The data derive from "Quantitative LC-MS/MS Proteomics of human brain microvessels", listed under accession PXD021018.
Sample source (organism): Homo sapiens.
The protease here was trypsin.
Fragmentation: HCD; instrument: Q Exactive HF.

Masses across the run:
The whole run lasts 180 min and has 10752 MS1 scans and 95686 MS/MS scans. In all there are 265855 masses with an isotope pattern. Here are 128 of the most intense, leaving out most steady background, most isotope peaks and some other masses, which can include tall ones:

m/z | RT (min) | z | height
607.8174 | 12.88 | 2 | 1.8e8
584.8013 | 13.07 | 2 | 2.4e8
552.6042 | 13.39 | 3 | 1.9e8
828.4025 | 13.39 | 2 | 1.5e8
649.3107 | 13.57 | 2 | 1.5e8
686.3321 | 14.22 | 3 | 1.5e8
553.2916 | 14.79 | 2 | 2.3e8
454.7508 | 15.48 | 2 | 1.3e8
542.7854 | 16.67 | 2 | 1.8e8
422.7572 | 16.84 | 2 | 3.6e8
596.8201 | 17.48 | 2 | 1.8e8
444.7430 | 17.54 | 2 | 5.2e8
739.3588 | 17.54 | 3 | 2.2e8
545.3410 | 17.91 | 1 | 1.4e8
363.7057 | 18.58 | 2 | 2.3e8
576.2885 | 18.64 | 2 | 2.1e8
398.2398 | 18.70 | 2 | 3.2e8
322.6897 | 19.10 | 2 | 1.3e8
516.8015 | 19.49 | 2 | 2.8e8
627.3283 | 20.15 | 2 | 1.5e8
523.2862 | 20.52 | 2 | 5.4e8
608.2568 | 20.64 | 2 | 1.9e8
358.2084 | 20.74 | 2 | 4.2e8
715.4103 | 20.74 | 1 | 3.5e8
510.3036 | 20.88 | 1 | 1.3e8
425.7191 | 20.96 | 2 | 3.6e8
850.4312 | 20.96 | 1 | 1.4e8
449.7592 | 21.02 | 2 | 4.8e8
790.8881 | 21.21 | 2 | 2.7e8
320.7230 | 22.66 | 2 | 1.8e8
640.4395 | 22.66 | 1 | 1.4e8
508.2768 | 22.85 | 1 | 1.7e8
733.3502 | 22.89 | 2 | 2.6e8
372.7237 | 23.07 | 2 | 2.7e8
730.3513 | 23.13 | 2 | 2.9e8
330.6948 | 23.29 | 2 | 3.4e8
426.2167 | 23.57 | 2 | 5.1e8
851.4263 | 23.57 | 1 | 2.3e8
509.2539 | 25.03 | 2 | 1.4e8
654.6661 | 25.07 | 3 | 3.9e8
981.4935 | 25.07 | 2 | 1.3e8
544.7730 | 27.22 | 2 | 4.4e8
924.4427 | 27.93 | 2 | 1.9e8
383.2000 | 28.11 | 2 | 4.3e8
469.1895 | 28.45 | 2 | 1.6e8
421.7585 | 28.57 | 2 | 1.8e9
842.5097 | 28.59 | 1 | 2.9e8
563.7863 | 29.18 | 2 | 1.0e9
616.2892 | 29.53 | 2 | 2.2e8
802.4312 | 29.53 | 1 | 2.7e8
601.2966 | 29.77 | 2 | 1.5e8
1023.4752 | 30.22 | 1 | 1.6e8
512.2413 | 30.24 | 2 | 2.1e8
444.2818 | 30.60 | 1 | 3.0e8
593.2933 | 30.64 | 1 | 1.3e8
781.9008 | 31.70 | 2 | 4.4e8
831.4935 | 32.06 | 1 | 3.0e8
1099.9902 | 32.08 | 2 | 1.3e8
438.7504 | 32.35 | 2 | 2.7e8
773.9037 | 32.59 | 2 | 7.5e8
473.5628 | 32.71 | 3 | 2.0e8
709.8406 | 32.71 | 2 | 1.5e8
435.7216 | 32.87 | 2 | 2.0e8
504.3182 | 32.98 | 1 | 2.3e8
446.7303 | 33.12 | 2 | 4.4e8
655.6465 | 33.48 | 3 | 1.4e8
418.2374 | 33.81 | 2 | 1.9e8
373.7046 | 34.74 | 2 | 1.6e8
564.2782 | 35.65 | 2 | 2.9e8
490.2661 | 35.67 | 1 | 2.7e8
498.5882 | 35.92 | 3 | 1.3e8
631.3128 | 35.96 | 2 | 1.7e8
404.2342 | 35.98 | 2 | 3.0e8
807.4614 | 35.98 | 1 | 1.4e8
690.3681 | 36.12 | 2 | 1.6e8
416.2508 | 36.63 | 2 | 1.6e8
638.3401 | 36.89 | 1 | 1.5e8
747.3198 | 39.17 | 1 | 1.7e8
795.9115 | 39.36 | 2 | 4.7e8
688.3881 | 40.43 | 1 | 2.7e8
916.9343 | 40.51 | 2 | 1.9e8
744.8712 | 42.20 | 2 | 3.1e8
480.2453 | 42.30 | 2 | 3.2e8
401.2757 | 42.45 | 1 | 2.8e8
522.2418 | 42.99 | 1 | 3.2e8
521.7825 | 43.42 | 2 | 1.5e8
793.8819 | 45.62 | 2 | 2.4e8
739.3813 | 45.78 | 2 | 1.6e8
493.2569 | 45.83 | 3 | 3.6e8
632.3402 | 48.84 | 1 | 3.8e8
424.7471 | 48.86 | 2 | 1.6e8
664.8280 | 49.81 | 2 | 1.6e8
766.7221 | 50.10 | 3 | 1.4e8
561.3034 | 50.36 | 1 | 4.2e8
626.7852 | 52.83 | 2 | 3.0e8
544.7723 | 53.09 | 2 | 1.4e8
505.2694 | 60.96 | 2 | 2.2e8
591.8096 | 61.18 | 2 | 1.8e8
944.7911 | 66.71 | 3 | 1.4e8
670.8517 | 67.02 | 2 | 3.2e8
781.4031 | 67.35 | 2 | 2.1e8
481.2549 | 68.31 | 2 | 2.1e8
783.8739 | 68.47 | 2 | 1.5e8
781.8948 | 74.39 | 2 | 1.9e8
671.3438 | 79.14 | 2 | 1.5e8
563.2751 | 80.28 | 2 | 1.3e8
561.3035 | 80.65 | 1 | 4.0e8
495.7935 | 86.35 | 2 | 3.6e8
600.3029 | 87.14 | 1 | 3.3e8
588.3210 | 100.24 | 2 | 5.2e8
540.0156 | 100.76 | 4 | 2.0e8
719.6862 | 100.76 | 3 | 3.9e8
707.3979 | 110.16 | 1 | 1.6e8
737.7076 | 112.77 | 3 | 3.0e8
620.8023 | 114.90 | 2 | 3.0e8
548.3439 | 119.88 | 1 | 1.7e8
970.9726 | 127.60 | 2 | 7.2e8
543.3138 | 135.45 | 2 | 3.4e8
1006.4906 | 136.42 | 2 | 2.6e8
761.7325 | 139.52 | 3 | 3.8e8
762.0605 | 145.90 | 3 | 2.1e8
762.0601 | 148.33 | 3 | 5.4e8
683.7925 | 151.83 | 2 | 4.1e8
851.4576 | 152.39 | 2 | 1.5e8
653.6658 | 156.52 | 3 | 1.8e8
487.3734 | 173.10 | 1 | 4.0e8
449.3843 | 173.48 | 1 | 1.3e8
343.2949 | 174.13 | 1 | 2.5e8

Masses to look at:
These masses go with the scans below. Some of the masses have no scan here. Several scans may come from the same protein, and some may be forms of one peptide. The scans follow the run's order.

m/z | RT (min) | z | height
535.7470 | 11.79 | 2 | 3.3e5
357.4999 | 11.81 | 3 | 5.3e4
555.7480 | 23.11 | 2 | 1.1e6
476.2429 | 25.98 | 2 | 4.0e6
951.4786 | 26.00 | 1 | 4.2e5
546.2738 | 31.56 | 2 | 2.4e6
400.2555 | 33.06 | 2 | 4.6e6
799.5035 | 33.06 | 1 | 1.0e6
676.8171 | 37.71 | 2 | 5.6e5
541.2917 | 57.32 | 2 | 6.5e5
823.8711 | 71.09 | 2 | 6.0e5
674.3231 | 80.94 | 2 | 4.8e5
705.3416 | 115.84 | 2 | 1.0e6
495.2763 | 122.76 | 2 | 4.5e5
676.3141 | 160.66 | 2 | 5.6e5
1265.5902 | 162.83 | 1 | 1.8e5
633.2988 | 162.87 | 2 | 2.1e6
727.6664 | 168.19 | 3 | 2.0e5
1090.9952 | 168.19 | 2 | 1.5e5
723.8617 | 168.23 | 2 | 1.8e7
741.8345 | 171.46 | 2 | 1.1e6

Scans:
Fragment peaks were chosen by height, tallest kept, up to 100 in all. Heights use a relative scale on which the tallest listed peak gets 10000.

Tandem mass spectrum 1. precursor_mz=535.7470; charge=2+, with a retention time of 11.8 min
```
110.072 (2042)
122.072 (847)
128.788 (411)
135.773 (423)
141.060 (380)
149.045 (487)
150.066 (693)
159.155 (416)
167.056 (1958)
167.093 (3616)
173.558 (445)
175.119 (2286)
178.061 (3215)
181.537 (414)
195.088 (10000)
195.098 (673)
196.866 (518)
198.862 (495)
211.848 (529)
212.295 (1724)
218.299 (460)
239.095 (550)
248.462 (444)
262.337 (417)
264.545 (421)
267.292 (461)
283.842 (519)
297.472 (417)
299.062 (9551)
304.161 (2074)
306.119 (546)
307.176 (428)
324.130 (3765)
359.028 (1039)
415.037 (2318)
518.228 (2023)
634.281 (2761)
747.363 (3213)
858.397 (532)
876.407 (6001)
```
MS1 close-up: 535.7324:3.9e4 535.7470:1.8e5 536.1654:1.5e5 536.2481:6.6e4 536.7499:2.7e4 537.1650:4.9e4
Leading candidate: GHELSNEER [very strong, 99%]
Fragment assignments:
mz,ion
195.088,b2+
876.407,y7+
324.130,b3+
167.093,a2+
747.363,y6+
634.281,y5+
175.119,y1+
304.161,y2+
110.072,immonium H
306.119,b3-H2O+
858.397,y7-H2O+

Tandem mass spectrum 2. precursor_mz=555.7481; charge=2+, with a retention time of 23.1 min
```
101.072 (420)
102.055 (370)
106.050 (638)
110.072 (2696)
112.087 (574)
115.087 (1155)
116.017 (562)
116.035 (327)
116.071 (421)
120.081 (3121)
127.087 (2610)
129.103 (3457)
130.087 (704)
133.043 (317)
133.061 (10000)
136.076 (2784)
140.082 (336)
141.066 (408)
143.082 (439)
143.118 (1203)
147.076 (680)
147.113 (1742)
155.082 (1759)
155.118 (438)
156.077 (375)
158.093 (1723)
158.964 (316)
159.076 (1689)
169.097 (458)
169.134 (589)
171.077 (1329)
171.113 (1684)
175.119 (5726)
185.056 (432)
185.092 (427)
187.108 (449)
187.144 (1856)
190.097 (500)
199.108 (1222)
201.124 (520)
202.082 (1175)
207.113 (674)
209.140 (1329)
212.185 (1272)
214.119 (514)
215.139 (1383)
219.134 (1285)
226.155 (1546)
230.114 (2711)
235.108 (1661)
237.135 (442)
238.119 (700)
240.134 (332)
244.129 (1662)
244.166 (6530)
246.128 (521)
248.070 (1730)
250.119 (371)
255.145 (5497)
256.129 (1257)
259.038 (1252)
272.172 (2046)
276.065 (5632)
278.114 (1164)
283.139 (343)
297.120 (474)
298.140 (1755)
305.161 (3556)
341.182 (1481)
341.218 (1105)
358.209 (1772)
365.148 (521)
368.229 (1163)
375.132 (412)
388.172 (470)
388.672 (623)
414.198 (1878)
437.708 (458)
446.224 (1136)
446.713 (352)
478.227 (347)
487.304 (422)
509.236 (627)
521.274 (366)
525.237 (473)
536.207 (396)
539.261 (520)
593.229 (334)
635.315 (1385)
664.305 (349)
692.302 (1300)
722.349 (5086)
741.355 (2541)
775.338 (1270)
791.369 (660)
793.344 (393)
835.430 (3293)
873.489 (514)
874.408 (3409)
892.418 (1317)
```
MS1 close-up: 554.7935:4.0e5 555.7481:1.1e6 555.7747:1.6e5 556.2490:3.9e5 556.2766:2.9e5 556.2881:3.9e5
Leading candidate: DC[Carbamidomethyl]LSNYNPK [very strong, 99%]
Fragment assignments:
mz,ion
244.166,y2+
276.065,b2+
722.349,y6+
129.103,y1-H2O+
835.430,y7+
136.076,immonium Y
358.209,y3+
147.113,y1+
248.070,a2+
226.155,y2-H2O+
341.182,y3-NH3+
635.315,y5+
130.087,y1-NH3+
365.148,internal SNY
521.274,y4+
478.227,internal LSNY
133.043,immonium C(cam)

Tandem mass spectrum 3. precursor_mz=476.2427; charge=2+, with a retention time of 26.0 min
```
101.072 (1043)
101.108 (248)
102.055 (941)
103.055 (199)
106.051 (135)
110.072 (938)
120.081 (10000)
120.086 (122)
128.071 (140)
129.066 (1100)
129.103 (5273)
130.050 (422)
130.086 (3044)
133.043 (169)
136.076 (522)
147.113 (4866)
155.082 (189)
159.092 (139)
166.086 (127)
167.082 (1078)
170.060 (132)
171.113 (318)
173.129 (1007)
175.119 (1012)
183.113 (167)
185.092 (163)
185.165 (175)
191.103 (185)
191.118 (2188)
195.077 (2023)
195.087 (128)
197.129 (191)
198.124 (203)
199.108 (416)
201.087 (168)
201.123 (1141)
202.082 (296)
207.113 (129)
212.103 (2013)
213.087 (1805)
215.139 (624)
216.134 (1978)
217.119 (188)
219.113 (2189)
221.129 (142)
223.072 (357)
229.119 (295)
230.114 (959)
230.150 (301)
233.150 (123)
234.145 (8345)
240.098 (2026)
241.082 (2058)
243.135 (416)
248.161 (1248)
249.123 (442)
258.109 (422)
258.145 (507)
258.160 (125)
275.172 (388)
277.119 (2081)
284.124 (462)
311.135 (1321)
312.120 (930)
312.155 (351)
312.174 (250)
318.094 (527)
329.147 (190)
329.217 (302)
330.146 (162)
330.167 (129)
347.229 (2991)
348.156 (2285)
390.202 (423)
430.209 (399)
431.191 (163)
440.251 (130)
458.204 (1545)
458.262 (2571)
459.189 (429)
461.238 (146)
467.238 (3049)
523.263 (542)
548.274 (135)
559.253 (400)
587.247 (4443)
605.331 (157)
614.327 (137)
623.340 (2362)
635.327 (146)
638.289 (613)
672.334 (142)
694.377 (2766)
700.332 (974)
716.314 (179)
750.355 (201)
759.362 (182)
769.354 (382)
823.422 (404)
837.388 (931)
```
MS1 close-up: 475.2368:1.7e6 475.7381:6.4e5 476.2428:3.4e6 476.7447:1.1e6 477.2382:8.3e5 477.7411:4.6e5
Leading candidate: QEAFEISK [very strong, 99%]
Fragment assignments:
mz,ion
120.081,immonium F
234.145,y2+
129.103,y1-H2O+
147.113,y1+
587.247,b5-H2O+
467.238,precursor-H2O++
130.086,y1-NH3+
347.229,y3+
694.377,y6+
458.262,y4-H2O+
623.340,y5+
348.156,internal EAF
219.113,internal AF
191.118,internal AF-CO
277.119,internal FE
241.082,b2-NH3+
240.098,b2-H2O+
216.134,y2-H2O+
458.204,b4-H2O+
311.135,b3-H2O+
201.123,internal IS
101.072,a1+
173.129,internal IS-CO
700.332,b6-H2O+
230.114,a2+
102.055,immonium E
312.120,b3-NH3+
215.139,internal EI-CO
249.123,internal FE-CO
459.189,b4-NH3+
390.202,internal FEI
258.109,b2+
243.135,internal EI
823.422,y7+
312.155,internal EIS-H2O
329.217,y3-H2O+
312.174,y5++
101.108,immonium K
329.147,b3+
217.119,y2-NH3+
201.087,internal EA
183.113,internal IS-H2O
330.146,internal EAF-H2O
605.331,y5-H2O+
461.238,internal AFEI
330.167,internal EIS

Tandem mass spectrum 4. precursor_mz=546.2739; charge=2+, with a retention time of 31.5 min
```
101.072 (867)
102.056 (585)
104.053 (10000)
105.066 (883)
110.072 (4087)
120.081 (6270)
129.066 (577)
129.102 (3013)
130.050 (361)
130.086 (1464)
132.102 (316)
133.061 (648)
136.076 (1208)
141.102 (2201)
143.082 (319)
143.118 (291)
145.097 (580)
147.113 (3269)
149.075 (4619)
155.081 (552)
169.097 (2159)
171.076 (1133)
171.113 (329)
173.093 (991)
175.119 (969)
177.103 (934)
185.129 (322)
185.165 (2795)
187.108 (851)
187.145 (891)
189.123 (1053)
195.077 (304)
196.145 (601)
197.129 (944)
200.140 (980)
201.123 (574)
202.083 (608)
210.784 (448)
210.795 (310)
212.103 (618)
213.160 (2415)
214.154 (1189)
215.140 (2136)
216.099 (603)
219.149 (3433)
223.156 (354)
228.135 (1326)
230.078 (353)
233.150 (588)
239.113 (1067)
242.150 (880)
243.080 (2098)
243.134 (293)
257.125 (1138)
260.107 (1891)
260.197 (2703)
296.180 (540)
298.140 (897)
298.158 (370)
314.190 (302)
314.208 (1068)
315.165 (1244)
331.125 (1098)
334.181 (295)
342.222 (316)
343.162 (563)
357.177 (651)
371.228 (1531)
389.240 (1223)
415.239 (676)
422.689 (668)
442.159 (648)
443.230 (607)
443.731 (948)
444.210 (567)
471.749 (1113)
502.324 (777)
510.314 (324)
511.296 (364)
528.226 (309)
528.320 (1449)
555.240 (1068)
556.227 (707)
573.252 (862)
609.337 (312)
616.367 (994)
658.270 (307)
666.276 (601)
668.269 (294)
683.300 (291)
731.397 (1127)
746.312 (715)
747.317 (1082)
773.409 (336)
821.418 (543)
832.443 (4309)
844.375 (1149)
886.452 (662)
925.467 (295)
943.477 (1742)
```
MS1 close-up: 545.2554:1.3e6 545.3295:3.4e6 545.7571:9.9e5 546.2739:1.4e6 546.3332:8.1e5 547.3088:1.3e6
Leading candidate: MQTDNLELK [very strong, 99%]
Fragment assignments:
mz,ion
104.053,immonium M
832.443,y7+
147.113,y1+
129.102,y1-H2O+
260.197,y2+
243.080,b2-NH3+
260.107,b2+
943.477,y8-NH3+
371.228,y3-H2O+
130.086,y1-NH3+
389.240,y3+
731.397,y6+
471.749,y8-H2O++
331.125,internal TDN
616.367,y5+
101.072,immonium Q
502.324,y4+
357.177,internal NLE
102.056,immonium E
444.210,internal TDNL
343.162,internal DNL

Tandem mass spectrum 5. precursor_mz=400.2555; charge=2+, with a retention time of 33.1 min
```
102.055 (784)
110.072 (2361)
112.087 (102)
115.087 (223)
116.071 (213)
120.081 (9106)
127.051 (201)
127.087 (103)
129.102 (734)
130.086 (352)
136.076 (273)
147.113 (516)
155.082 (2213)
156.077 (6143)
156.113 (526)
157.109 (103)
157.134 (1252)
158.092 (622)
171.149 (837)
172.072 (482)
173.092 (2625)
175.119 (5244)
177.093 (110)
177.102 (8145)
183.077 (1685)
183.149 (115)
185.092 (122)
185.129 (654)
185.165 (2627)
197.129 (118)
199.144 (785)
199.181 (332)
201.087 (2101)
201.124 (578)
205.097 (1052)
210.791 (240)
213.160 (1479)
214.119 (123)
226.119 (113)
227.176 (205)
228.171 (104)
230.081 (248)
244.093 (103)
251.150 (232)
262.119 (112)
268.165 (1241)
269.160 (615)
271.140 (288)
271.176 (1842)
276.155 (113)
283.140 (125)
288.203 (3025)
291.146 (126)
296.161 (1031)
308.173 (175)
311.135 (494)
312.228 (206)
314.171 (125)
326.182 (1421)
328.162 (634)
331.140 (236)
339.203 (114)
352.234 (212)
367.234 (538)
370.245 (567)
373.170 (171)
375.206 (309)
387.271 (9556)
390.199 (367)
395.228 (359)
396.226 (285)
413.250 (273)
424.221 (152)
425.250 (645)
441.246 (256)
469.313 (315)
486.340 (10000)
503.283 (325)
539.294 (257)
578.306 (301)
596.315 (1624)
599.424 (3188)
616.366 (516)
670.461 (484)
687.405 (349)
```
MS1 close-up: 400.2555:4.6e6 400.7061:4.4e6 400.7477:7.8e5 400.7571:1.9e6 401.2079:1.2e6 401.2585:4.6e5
Leading candidate: EAIVVIR [very strong, 99%]
Fragment assignments:
mz,ion
486.340,y4+
387.271,y3+
175.119,y1+
599.424,y5+
288.203,y2+
185.165,internal IV-CO
173.092,a2+
201.087,b2+
271.176,y2-NH3+
183.077,b2-H2O+
213.160,internal IV
157.134,internal AI-CO
296.161,b3-H2O+
171.149,internal VV-CO
199.144,internal VV
102.055,a1+
185.129,internal AI
158.092,y1-NH3+
370.245,y3-NH3+
670.461,y6+
395.228,b4-H2O+
469.313,y4-NH3+
312.228,internal IVV
314.171,b3+
157.109,y1-H2O+
112.087,immonium R-NH3

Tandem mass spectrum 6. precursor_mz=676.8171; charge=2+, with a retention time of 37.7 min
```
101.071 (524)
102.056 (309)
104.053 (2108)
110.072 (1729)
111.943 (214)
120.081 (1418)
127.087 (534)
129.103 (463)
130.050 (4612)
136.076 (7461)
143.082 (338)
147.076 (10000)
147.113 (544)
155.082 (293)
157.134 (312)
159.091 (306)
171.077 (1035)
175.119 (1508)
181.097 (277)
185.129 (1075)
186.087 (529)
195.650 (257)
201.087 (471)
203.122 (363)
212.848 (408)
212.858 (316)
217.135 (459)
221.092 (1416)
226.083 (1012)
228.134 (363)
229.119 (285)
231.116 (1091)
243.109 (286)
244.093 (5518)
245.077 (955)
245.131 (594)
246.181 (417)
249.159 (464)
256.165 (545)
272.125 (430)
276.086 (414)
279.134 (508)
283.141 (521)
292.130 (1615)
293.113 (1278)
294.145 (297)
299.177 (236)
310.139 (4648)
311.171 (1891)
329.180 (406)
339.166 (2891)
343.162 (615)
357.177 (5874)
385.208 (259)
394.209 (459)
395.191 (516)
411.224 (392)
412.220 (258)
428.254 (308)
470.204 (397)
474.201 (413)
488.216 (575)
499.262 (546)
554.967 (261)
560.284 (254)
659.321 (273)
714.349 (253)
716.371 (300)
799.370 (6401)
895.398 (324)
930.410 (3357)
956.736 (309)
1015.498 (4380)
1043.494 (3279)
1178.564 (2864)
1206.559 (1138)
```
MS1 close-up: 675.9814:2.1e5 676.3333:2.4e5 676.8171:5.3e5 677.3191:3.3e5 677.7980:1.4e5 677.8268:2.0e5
Leading candidate: RNVEGQDMLYQ [very strong, 99%]
Fragment assignments:
mz,ion
147.076,y1+
136.076,immonium Y
799.370,b7+
244.093,internal QD
310.139,y2+
130.050,y1-NH3+
1015.498,a9+
930.410,b8+
1043.494,b9+
1178.564,a10+
104.053,immonium M
292.130,y2-H2O+
293.113,y2-NH3+
1206.559,b10+
343.162,internal NVE
245.131,internal ML
488.216,internal QDML
499.262,b4+
186.087,internal GQ
101.071,immonium Q
217.135,internal ML-CO
102.056,immonium E
229.119,internal VE

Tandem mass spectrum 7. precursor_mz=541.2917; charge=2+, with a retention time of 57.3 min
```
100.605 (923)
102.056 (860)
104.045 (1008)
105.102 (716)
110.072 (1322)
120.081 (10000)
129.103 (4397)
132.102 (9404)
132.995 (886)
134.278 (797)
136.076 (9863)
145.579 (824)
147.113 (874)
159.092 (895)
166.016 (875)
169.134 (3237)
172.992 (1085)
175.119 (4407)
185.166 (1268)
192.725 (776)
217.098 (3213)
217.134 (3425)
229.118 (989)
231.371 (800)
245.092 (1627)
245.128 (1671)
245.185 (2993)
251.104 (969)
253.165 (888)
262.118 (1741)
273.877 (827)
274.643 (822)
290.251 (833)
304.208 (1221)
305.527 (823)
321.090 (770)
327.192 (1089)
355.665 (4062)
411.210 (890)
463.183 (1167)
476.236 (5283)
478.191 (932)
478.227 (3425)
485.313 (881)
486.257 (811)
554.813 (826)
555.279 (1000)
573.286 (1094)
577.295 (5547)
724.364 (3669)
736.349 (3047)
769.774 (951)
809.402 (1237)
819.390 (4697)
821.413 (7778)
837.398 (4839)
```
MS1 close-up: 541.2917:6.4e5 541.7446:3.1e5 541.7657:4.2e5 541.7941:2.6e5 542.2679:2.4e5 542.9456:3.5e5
Leading candidate: KVEESYTIL [very strong, 99%]
Fragment assignments:
mz,ion
136.076,immonium Y
132.102,y1+
837.398,b7+
819.390,b7-H2O+
736.349,b6+
245.185,y2+
809.402,a7+
573.286,b5+
555.279,b5-H2O+
102.056,immonium E
486.257,b4+

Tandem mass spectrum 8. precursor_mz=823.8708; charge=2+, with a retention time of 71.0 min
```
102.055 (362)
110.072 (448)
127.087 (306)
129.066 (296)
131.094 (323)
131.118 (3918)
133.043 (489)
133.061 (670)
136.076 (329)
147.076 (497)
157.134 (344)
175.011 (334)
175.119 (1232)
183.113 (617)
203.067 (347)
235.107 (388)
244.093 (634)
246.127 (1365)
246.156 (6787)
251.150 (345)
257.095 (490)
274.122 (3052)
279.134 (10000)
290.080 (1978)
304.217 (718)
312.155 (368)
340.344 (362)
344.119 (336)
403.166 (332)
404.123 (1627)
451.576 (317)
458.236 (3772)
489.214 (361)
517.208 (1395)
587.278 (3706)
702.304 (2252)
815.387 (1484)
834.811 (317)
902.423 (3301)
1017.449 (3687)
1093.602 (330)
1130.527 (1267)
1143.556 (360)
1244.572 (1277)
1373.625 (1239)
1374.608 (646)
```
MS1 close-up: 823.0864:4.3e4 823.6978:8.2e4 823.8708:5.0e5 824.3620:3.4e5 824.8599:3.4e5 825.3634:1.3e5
Leading candidate: LC[Carbamidomethyl]ENLDSLDEPDAR [very strong, 99%]
Fragment assignments:
mz,ion
246.156,y2+
458.236,y4+
587.278,y5+
1017.449,y9+
902.423,y8+
274.122,b2+
702.304,y6+
290.080,internal C[Carbamidomethyl]E
404.123,internal C[Carbamidomethyl]EN
815.387,y7+
517.208,b4+
246.127,a2+
1244.572,y11+
1130.527,y10+
1373.625,y12+
175.119,y1+
244.093,internal EN
133.043,immonium C(cam)
102.055,immonium E
489.214,a4+
203.067,internal DS
403.166,b3+

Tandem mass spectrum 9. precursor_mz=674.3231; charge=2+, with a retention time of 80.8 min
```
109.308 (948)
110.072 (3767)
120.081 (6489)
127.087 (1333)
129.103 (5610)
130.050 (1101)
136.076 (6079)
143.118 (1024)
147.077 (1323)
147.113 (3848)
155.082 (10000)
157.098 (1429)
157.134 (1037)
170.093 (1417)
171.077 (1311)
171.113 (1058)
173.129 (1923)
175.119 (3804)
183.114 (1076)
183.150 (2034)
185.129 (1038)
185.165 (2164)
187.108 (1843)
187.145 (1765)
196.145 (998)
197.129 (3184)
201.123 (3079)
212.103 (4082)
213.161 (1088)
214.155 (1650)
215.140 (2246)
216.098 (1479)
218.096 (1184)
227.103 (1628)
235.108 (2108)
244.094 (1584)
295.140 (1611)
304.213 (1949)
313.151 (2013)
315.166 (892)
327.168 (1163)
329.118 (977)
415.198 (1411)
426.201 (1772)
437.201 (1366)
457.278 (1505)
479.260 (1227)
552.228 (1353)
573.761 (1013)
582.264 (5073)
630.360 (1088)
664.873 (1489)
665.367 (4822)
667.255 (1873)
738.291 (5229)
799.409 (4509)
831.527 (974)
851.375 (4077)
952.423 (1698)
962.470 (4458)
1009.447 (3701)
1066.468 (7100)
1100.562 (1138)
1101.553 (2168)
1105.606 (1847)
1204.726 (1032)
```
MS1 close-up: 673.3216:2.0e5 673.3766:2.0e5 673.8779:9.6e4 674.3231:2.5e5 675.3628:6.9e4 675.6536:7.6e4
Leading candidate: LAPGGTLADDMMR [very strong, 99%]
Fragment assignments:
mz,ion
1066.468,y10+
738.291,y6+
582.264,y11++
212.103,internal PGG
851.375,y7+
175.119,y1+
1009.447,y9+
313.151,internal PGGT
667.255,y5+
952.423,y8+
216.098,internal GGT
437.201,y3+
552.228,y4+
479.260,b6-H2O+
185.129,b2+
157.134,a2+

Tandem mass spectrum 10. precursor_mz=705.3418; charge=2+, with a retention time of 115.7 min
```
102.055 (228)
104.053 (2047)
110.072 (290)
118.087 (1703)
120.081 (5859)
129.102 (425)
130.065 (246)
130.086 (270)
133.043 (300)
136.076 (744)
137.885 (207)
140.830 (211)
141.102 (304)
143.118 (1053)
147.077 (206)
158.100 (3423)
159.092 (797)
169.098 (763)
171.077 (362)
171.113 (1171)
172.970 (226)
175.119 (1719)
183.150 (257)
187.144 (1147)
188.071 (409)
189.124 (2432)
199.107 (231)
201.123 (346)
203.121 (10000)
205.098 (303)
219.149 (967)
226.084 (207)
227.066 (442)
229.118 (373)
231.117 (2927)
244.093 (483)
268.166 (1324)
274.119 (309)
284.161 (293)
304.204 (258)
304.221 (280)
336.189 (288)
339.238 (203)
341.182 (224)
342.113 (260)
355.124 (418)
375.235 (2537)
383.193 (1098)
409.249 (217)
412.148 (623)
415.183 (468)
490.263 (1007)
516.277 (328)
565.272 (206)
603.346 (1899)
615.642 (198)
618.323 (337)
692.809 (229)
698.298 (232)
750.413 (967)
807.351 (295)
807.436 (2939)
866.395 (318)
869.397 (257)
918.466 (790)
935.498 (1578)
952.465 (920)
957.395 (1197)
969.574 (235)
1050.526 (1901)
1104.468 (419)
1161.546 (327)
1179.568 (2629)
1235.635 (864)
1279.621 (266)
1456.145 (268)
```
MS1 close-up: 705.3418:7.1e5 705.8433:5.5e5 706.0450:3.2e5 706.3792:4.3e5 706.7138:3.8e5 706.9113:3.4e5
Leading candidate: MVEDQGFLDSLR [very strong, 99%]
Fragment assignments:
mz,ion
203.121,a2+
120.081,immonium F
807.436,y7+
231.117,b2+
1179.568,y10+
375.235,y3+
104.053,immonium M
1050.526,y9+
603.346,y5+
175.119,y1+
935.498,y8+
490.263,y4+
750.413,y6+
918.466,y8-NH3+
244.093,internal DQ
1104.468,b10-H2O+
229.118,internal VE
201.123,internal SL
1161.546,y10-H2O+
205.098,internal GF
102.055,immonium E

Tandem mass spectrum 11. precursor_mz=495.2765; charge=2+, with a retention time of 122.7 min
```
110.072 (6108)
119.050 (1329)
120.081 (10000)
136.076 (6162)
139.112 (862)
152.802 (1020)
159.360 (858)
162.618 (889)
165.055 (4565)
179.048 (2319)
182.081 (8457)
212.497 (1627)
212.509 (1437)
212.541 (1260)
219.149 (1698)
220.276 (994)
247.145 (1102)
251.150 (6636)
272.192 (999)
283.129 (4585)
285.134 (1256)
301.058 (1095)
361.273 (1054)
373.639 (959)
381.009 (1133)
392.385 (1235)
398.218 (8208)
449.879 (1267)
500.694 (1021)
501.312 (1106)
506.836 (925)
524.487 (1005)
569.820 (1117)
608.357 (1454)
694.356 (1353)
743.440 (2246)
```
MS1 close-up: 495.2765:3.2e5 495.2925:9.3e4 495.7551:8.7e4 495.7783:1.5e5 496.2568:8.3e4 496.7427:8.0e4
Leading candidate: IHFPLVTY [very strong, 98%]
Fragment assignments:
mz,ion
120.081,immonium F
182.081,y1+
398.218,b3+
251.150,b2+
136.076,immonium Y
110.072,immonium H
283.129,y2+
608.357,b5+
285.134,internal HF

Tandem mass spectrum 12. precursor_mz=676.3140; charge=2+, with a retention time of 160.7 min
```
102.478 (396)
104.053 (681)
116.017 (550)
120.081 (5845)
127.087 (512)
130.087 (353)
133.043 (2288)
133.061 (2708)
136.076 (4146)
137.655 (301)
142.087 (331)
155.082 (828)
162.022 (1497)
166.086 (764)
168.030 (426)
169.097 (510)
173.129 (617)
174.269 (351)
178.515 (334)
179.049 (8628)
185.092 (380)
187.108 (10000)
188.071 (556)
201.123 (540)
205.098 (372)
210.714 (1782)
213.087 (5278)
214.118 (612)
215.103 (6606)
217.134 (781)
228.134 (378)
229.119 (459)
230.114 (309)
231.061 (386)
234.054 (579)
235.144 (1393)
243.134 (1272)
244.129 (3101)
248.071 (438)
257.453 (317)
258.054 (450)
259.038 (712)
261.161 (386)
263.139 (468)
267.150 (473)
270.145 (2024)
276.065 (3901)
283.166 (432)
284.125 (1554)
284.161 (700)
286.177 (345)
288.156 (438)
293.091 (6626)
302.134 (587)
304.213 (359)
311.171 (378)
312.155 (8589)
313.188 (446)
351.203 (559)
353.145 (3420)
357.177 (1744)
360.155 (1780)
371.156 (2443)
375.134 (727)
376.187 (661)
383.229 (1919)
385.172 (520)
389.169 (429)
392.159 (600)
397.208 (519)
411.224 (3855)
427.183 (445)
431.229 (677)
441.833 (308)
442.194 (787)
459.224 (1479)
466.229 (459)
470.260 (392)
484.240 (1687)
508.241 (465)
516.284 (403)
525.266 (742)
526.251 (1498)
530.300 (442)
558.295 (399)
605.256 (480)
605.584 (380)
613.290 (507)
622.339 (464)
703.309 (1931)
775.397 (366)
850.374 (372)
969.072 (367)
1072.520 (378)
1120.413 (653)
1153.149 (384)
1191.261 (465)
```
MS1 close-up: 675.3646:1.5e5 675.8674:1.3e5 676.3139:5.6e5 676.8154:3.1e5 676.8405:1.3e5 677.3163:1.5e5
Leading candidate: DVSSLFPDVVNC[Carbamidomethyl] [very strong, 99%]
Fragment assignments:
mz,ion
187.108,a2+
179.049,y1+
312.155,internal PDV
293.091,y2+
215.103,b2+
120.081,immonium F
276.065,y2-NH3+
411.224,internal PDVV
371.156,b4-H2O+
133.043,immonium C(cam)
270.145,internal SSL-H2O
703.309,y6+
360.155,internal FPD
484.240,b5-H2O+
284.125,b3-H2O+
459.224,internal FPDV
525.266,internal PDVVN
375.134,y3-NH3+
392.159,y3+
302.134,b3+
313.188,internal VVN
288.156,internal SSL
389.169,b4+
850.374,y7+

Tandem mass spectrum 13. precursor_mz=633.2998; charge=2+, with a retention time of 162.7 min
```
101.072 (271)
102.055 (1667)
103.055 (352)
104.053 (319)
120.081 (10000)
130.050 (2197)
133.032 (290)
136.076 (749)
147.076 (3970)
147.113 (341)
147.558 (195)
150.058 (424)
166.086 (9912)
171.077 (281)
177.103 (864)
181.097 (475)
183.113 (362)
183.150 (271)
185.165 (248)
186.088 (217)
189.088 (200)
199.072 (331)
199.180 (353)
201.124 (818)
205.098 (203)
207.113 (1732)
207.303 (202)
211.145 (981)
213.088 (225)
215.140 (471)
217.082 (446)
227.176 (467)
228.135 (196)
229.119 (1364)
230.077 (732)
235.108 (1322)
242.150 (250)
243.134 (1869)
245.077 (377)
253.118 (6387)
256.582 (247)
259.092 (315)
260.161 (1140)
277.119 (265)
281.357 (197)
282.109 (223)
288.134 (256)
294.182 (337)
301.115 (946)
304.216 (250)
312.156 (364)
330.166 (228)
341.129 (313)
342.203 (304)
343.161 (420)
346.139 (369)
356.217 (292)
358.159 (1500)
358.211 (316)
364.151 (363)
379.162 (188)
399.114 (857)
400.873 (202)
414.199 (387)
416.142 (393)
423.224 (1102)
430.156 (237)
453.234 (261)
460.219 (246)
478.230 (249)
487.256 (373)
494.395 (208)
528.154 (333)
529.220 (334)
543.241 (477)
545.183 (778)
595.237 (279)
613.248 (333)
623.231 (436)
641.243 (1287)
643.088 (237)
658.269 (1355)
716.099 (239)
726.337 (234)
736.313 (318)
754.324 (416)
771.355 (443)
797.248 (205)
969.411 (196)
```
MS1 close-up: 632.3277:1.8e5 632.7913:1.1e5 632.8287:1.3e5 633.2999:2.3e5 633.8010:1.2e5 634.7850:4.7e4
Leading candidate: IDNADELLESF [very strong, 99%]
Fragment assignments:
mz,ion
120.081,immonium F
166.086,y1+
253.118,y2+
243.134,internal EL
102.055,immonium E
358.159,internal DEL
229.119,b2+
658.269,b6+
235.108,y2-H2O+
641.243,b6-NH3+
301.115,internal DNA
201.124,a2+
230.077,internal DN
215.140,internal EL-CO
227.176,internal LL
217.082,internal ES
771.355,b7+
343.161,b3+
754.324,b7-NH3+
416.142,internal DNAD
414.199,b4+
245.077,internal DE
312.156,internal LES-H2O
364.151,y3-H2O+
199.180,internal LL-CO
529.220,b5+
199.072,internal ES-H2O
356.217,internal ELL
430.156,internal NADE
330.166,internal LES
186.088,internal NA
189.088,internal ES-CO

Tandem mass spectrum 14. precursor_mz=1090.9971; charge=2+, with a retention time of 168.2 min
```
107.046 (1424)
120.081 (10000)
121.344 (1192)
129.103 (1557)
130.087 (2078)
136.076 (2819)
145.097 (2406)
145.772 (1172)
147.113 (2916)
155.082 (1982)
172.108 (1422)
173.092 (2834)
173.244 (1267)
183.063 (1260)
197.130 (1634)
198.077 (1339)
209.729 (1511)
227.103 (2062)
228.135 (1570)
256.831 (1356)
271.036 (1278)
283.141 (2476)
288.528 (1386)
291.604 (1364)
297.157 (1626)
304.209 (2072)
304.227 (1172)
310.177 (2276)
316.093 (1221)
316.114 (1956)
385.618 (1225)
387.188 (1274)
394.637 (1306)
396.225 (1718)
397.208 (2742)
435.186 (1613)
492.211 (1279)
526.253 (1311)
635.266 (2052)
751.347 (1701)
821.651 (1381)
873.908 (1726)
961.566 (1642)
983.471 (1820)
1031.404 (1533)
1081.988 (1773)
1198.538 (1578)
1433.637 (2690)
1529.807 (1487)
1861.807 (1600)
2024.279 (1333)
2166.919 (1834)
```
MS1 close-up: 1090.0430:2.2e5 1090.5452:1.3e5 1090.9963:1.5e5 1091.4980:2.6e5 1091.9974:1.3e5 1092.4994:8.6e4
Leading candidate: TAFDEAIAELDTLNEESYK and a sodium ion in place of a proton (+21.982 Da), position not fixed by the fragments [strong, 90%]
Fragment assignments:
mz,ion
120.081,immonium F
147.113,y1+
173.092,b2+
136.076,immonium Y
397.208,y3+
1433.637,y12+
145.097,a2+
310.177,y2+
130.087,y1-NH3+
635.266,b6+
155.082,b2-H2O+
316.114,internal DEA
983.471,y8+
1081.988,precursor-H2O++
873.908,y15++
435.186,b4+
1198.538,b11+
228.135,internal LN
129.103,y1-H2O+
526.253,y4+

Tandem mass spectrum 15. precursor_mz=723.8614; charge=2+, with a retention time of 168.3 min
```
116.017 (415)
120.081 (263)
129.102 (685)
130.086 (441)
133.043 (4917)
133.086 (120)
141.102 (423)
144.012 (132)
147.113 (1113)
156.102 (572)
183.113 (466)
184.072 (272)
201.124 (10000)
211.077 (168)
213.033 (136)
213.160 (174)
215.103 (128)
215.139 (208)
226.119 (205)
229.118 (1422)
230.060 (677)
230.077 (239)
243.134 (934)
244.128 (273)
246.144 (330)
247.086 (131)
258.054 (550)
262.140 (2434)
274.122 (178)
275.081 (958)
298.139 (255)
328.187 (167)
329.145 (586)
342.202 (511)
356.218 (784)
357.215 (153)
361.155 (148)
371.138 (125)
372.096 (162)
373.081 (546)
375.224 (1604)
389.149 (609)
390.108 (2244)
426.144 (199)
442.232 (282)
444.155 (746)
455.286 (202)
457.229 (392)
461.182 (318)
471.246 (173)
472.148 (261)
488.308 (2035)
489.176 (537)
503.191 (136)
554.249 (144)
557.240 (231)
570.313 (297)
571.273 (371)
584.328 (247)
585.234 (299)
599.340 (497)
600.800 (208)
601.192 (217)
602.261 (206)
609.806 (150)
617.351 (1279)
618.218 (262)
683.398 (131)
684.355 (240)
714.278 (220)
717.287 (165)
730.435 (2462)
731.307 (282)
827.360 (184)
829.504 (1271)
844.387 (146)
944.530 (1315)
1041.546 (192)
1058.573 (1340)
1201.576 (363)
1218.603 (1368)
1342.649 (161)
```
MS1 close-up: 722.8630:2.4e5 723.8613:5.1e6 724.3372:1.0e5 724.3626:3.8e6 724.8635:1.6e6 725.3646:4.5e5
Leading candidate: DIC[Carbamidomethyl]NDVLELLDK [very strong, 99%]
Fragment assignments:
mz,ion
201.124,a2+
133.043,immonium C(cam)
730.435,y6+
262.140,y2+
390.108,internal C[Carbamidomethyl]ND
488.308,y4+
375.224,y3+
229.118,b2+
1218.603,y10+
1058.573,y9+
944.530,y8+
617.351,y5+
829.504,y7+
147.113,y1+
275.081,internal C[Carbamidomethyl]N
243.134,internal LE
356.218,internal LEL
129.102,y1-H2O+
389.149,b3+
329.145,internal NDV
489.176,internal C[Carbamidomethyl]NDV
342.202,internal VLE
599.340,y5-H2O+
130.086,y1-NH3+
457.229,internal DVLE
1201.576,y10-NH3+
442.232,internal NDVL
244.128,y2-H2O+
618.218,b5+
230.077,internal ND
601.192,b5-NH3+
215.139,internal LE-CO
600.800,y10-H2O++
455.286,internal VLEL
1041.546,y9-NH3+
274.122,internal IC[Carbamidomethyl]
213.160,internal VL
471.246,internal ELLD
328.187,internal DVL
717.287,b6+
357.215,y3-H2O+
609.806,y10++
361.155,a3+
503.191,b4+
247.086,internal C[Carbamidomethyl]N-CO
215.103,internal DV
371.138,b3-H2O+

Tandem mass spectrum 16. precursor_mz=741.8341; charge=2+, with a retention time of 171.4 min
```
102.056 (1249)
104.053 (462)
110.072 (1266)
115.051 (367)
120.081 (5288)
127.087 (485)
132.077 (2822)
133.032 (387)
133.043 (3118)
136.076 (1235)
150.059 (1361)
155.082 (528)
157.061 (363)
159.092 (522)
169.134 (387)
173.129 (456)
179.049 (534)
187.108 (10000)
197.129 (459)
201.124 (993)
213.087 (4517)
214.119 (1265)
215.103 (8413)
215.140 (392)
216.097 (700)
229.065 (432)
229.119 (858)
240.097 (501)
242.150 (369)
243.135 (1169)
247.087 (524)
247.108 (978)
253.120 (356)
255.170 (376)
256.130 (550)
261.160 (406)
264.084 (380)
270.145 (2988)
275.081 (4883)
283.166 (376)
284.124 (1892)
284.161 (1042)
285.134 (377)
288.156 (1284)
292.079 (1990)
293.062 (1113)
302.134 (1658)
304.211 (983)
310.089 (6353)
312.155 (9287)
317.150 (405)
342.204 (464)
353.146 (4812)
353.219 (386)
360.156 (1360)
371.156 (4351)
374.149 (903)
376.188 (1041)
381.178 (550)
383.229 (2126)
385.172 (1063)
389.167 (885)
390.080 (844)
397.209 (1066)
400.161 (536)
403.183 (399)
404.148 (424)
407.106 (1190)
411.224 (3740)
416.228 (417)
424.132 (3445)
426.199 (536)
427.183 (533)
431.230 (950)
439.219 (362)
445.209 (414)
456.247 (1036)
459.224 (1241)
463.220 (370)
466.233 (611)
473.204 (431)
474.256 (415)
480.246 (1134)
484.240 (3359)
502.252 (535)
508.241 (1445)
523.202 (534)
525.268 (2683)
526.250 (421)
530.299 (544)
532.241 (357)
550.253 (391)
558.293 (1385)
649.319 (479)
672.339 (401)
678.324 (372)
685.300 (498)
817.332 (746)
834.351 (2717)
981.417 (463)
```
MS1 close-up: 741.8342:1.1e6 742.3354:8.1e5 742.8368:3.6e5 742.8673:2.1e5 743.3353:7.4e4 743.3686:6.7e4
Against scan 12, the neutral mass is about 131.04 Da heavier. The peaks in common include scan 12's b2+, b3+ and b4+. Moved by the same mass: scan 12's y1+ to 310.089 (y2+ here), y2+ to 424.132 (y3+ here), y3+ to 523.202 (y4+ here), y6+ to 834.351 (y7+ here), y7+ to 981.417 (y8+ here).
Leading candidate: DVSSLFPDVVNC[Carbamidomethyl]M [very strong, 99%]
Fragment assignments:
mz,ion
187.108,a2+
312.155,internal PDV
215.103,b2+
310.089,y2+
120.081,immonium F
371.156,b4-H2O+
411.224,internal PDVV
424.132,y3+
484.240,b5-H2O+
133.043,immonium C(cam)
270.145,internal SSL-H2O
834.351,y7+
525.268,internal PDVVN
292.079,y2-H2O+
284.124,b3-H2O+
302.134,b3+
150.059,y1+
360.156,internal FPD
288.156,internal SSL
459.224,internal FPDV
407.106,y3-NH3+
374.149,internal VNC[Carbamidomethyl]
389.167,b4+
502.252,b5+
523.202,y4+
685.300,internal PDVVNC[Carbamidomethyl]
649.319,b6+
981.417,y8+
104.053,immonium M
474.256,a5+

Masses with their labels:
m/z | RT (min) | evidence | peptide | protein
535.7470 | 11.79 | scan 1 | GHELSNEER | YWHAB
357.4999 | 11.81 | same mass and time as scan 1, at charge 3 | GHELSNEER | YWHAB
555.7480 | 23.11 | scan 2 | DC[Carbamidomethyl]LSNYNPK | AP2B1
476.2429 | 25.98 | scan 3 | QEAFEISK | YWHAB (or a close relative)
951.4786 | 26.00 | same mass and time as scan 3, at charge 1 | QEAFEISK | YWHAB (or a close relative)
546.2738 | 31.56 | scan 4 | MQTDNLELK | AP2B1 (or a close relative)
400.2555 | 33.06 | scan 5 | EAIVVIR | AP2B1
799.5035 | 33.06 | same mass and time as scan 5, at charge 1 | EAIVVIR | AP2B1
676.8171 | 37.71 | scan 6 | RNVEGQDMLYQ | AP2B1 (or a close relative)
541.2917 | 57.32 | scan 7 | KVEESYTIL | ARHGEF12
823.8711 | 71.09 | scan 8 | LC[Carbamidomethyl]ENLDSLDEPDAR | AP2B1
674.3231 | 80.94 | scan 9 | LAPGGTLADDMMR | BZW1
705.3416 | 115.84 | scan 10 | MVEDQGFLDSLR | AP2B1
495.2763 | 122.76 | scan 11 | IHFPLVTY | TUBA8
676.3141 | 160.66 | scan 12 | DVSSLFPDVVNC[Carbamidomethyl] | AP2B1
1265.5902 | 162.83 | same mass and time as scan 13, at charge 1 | IDNADELLESF | AP2B1 (or a close relative)
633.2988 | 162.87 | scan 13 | IDNADELLESF | AP2B1 (or a close relative)
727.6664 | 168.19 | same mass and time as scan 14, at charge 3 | TAFDEAIAELDTLNEESYK, carrying a sodium ion in place of a proton (+21.982 Da) at an undetermined site | YWHAB
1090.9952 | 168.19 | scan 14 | TAFDEAIAELDTLNEESYK with a sodium ion in place of a proton (+21.982 Da); the site is not settled | YWHAB
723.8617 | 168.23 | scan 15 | DIC[Carbamidomethyl]NDVLELLDK | YWHAB
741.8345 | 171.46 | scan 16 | DVSSLFPDVVNC[Carbamidomethyl]M | AP2B1

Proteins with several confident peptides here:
- Scans 1, 3, 14 and 15: 4 peptides of 14-3-3 protein beta/alpha (YWHAB, P31946). These scans cover residues 35-43, 94-105, 152-159 and 196-214 of its 246 residues. 1 of the peptides could also come from a close relative.
- Scans 2, 4, 5, 6, 8, 10, 12, 13 and 16: 9 peptides of AP-2 complex subunit beta (AP2B1, P63010). These scans cover residues 46-66, 155-166, 224-232, 409-415, 432-445, 459-469 and 879-889 of its 937 residues. 3 of the peptides could also come from a close relative.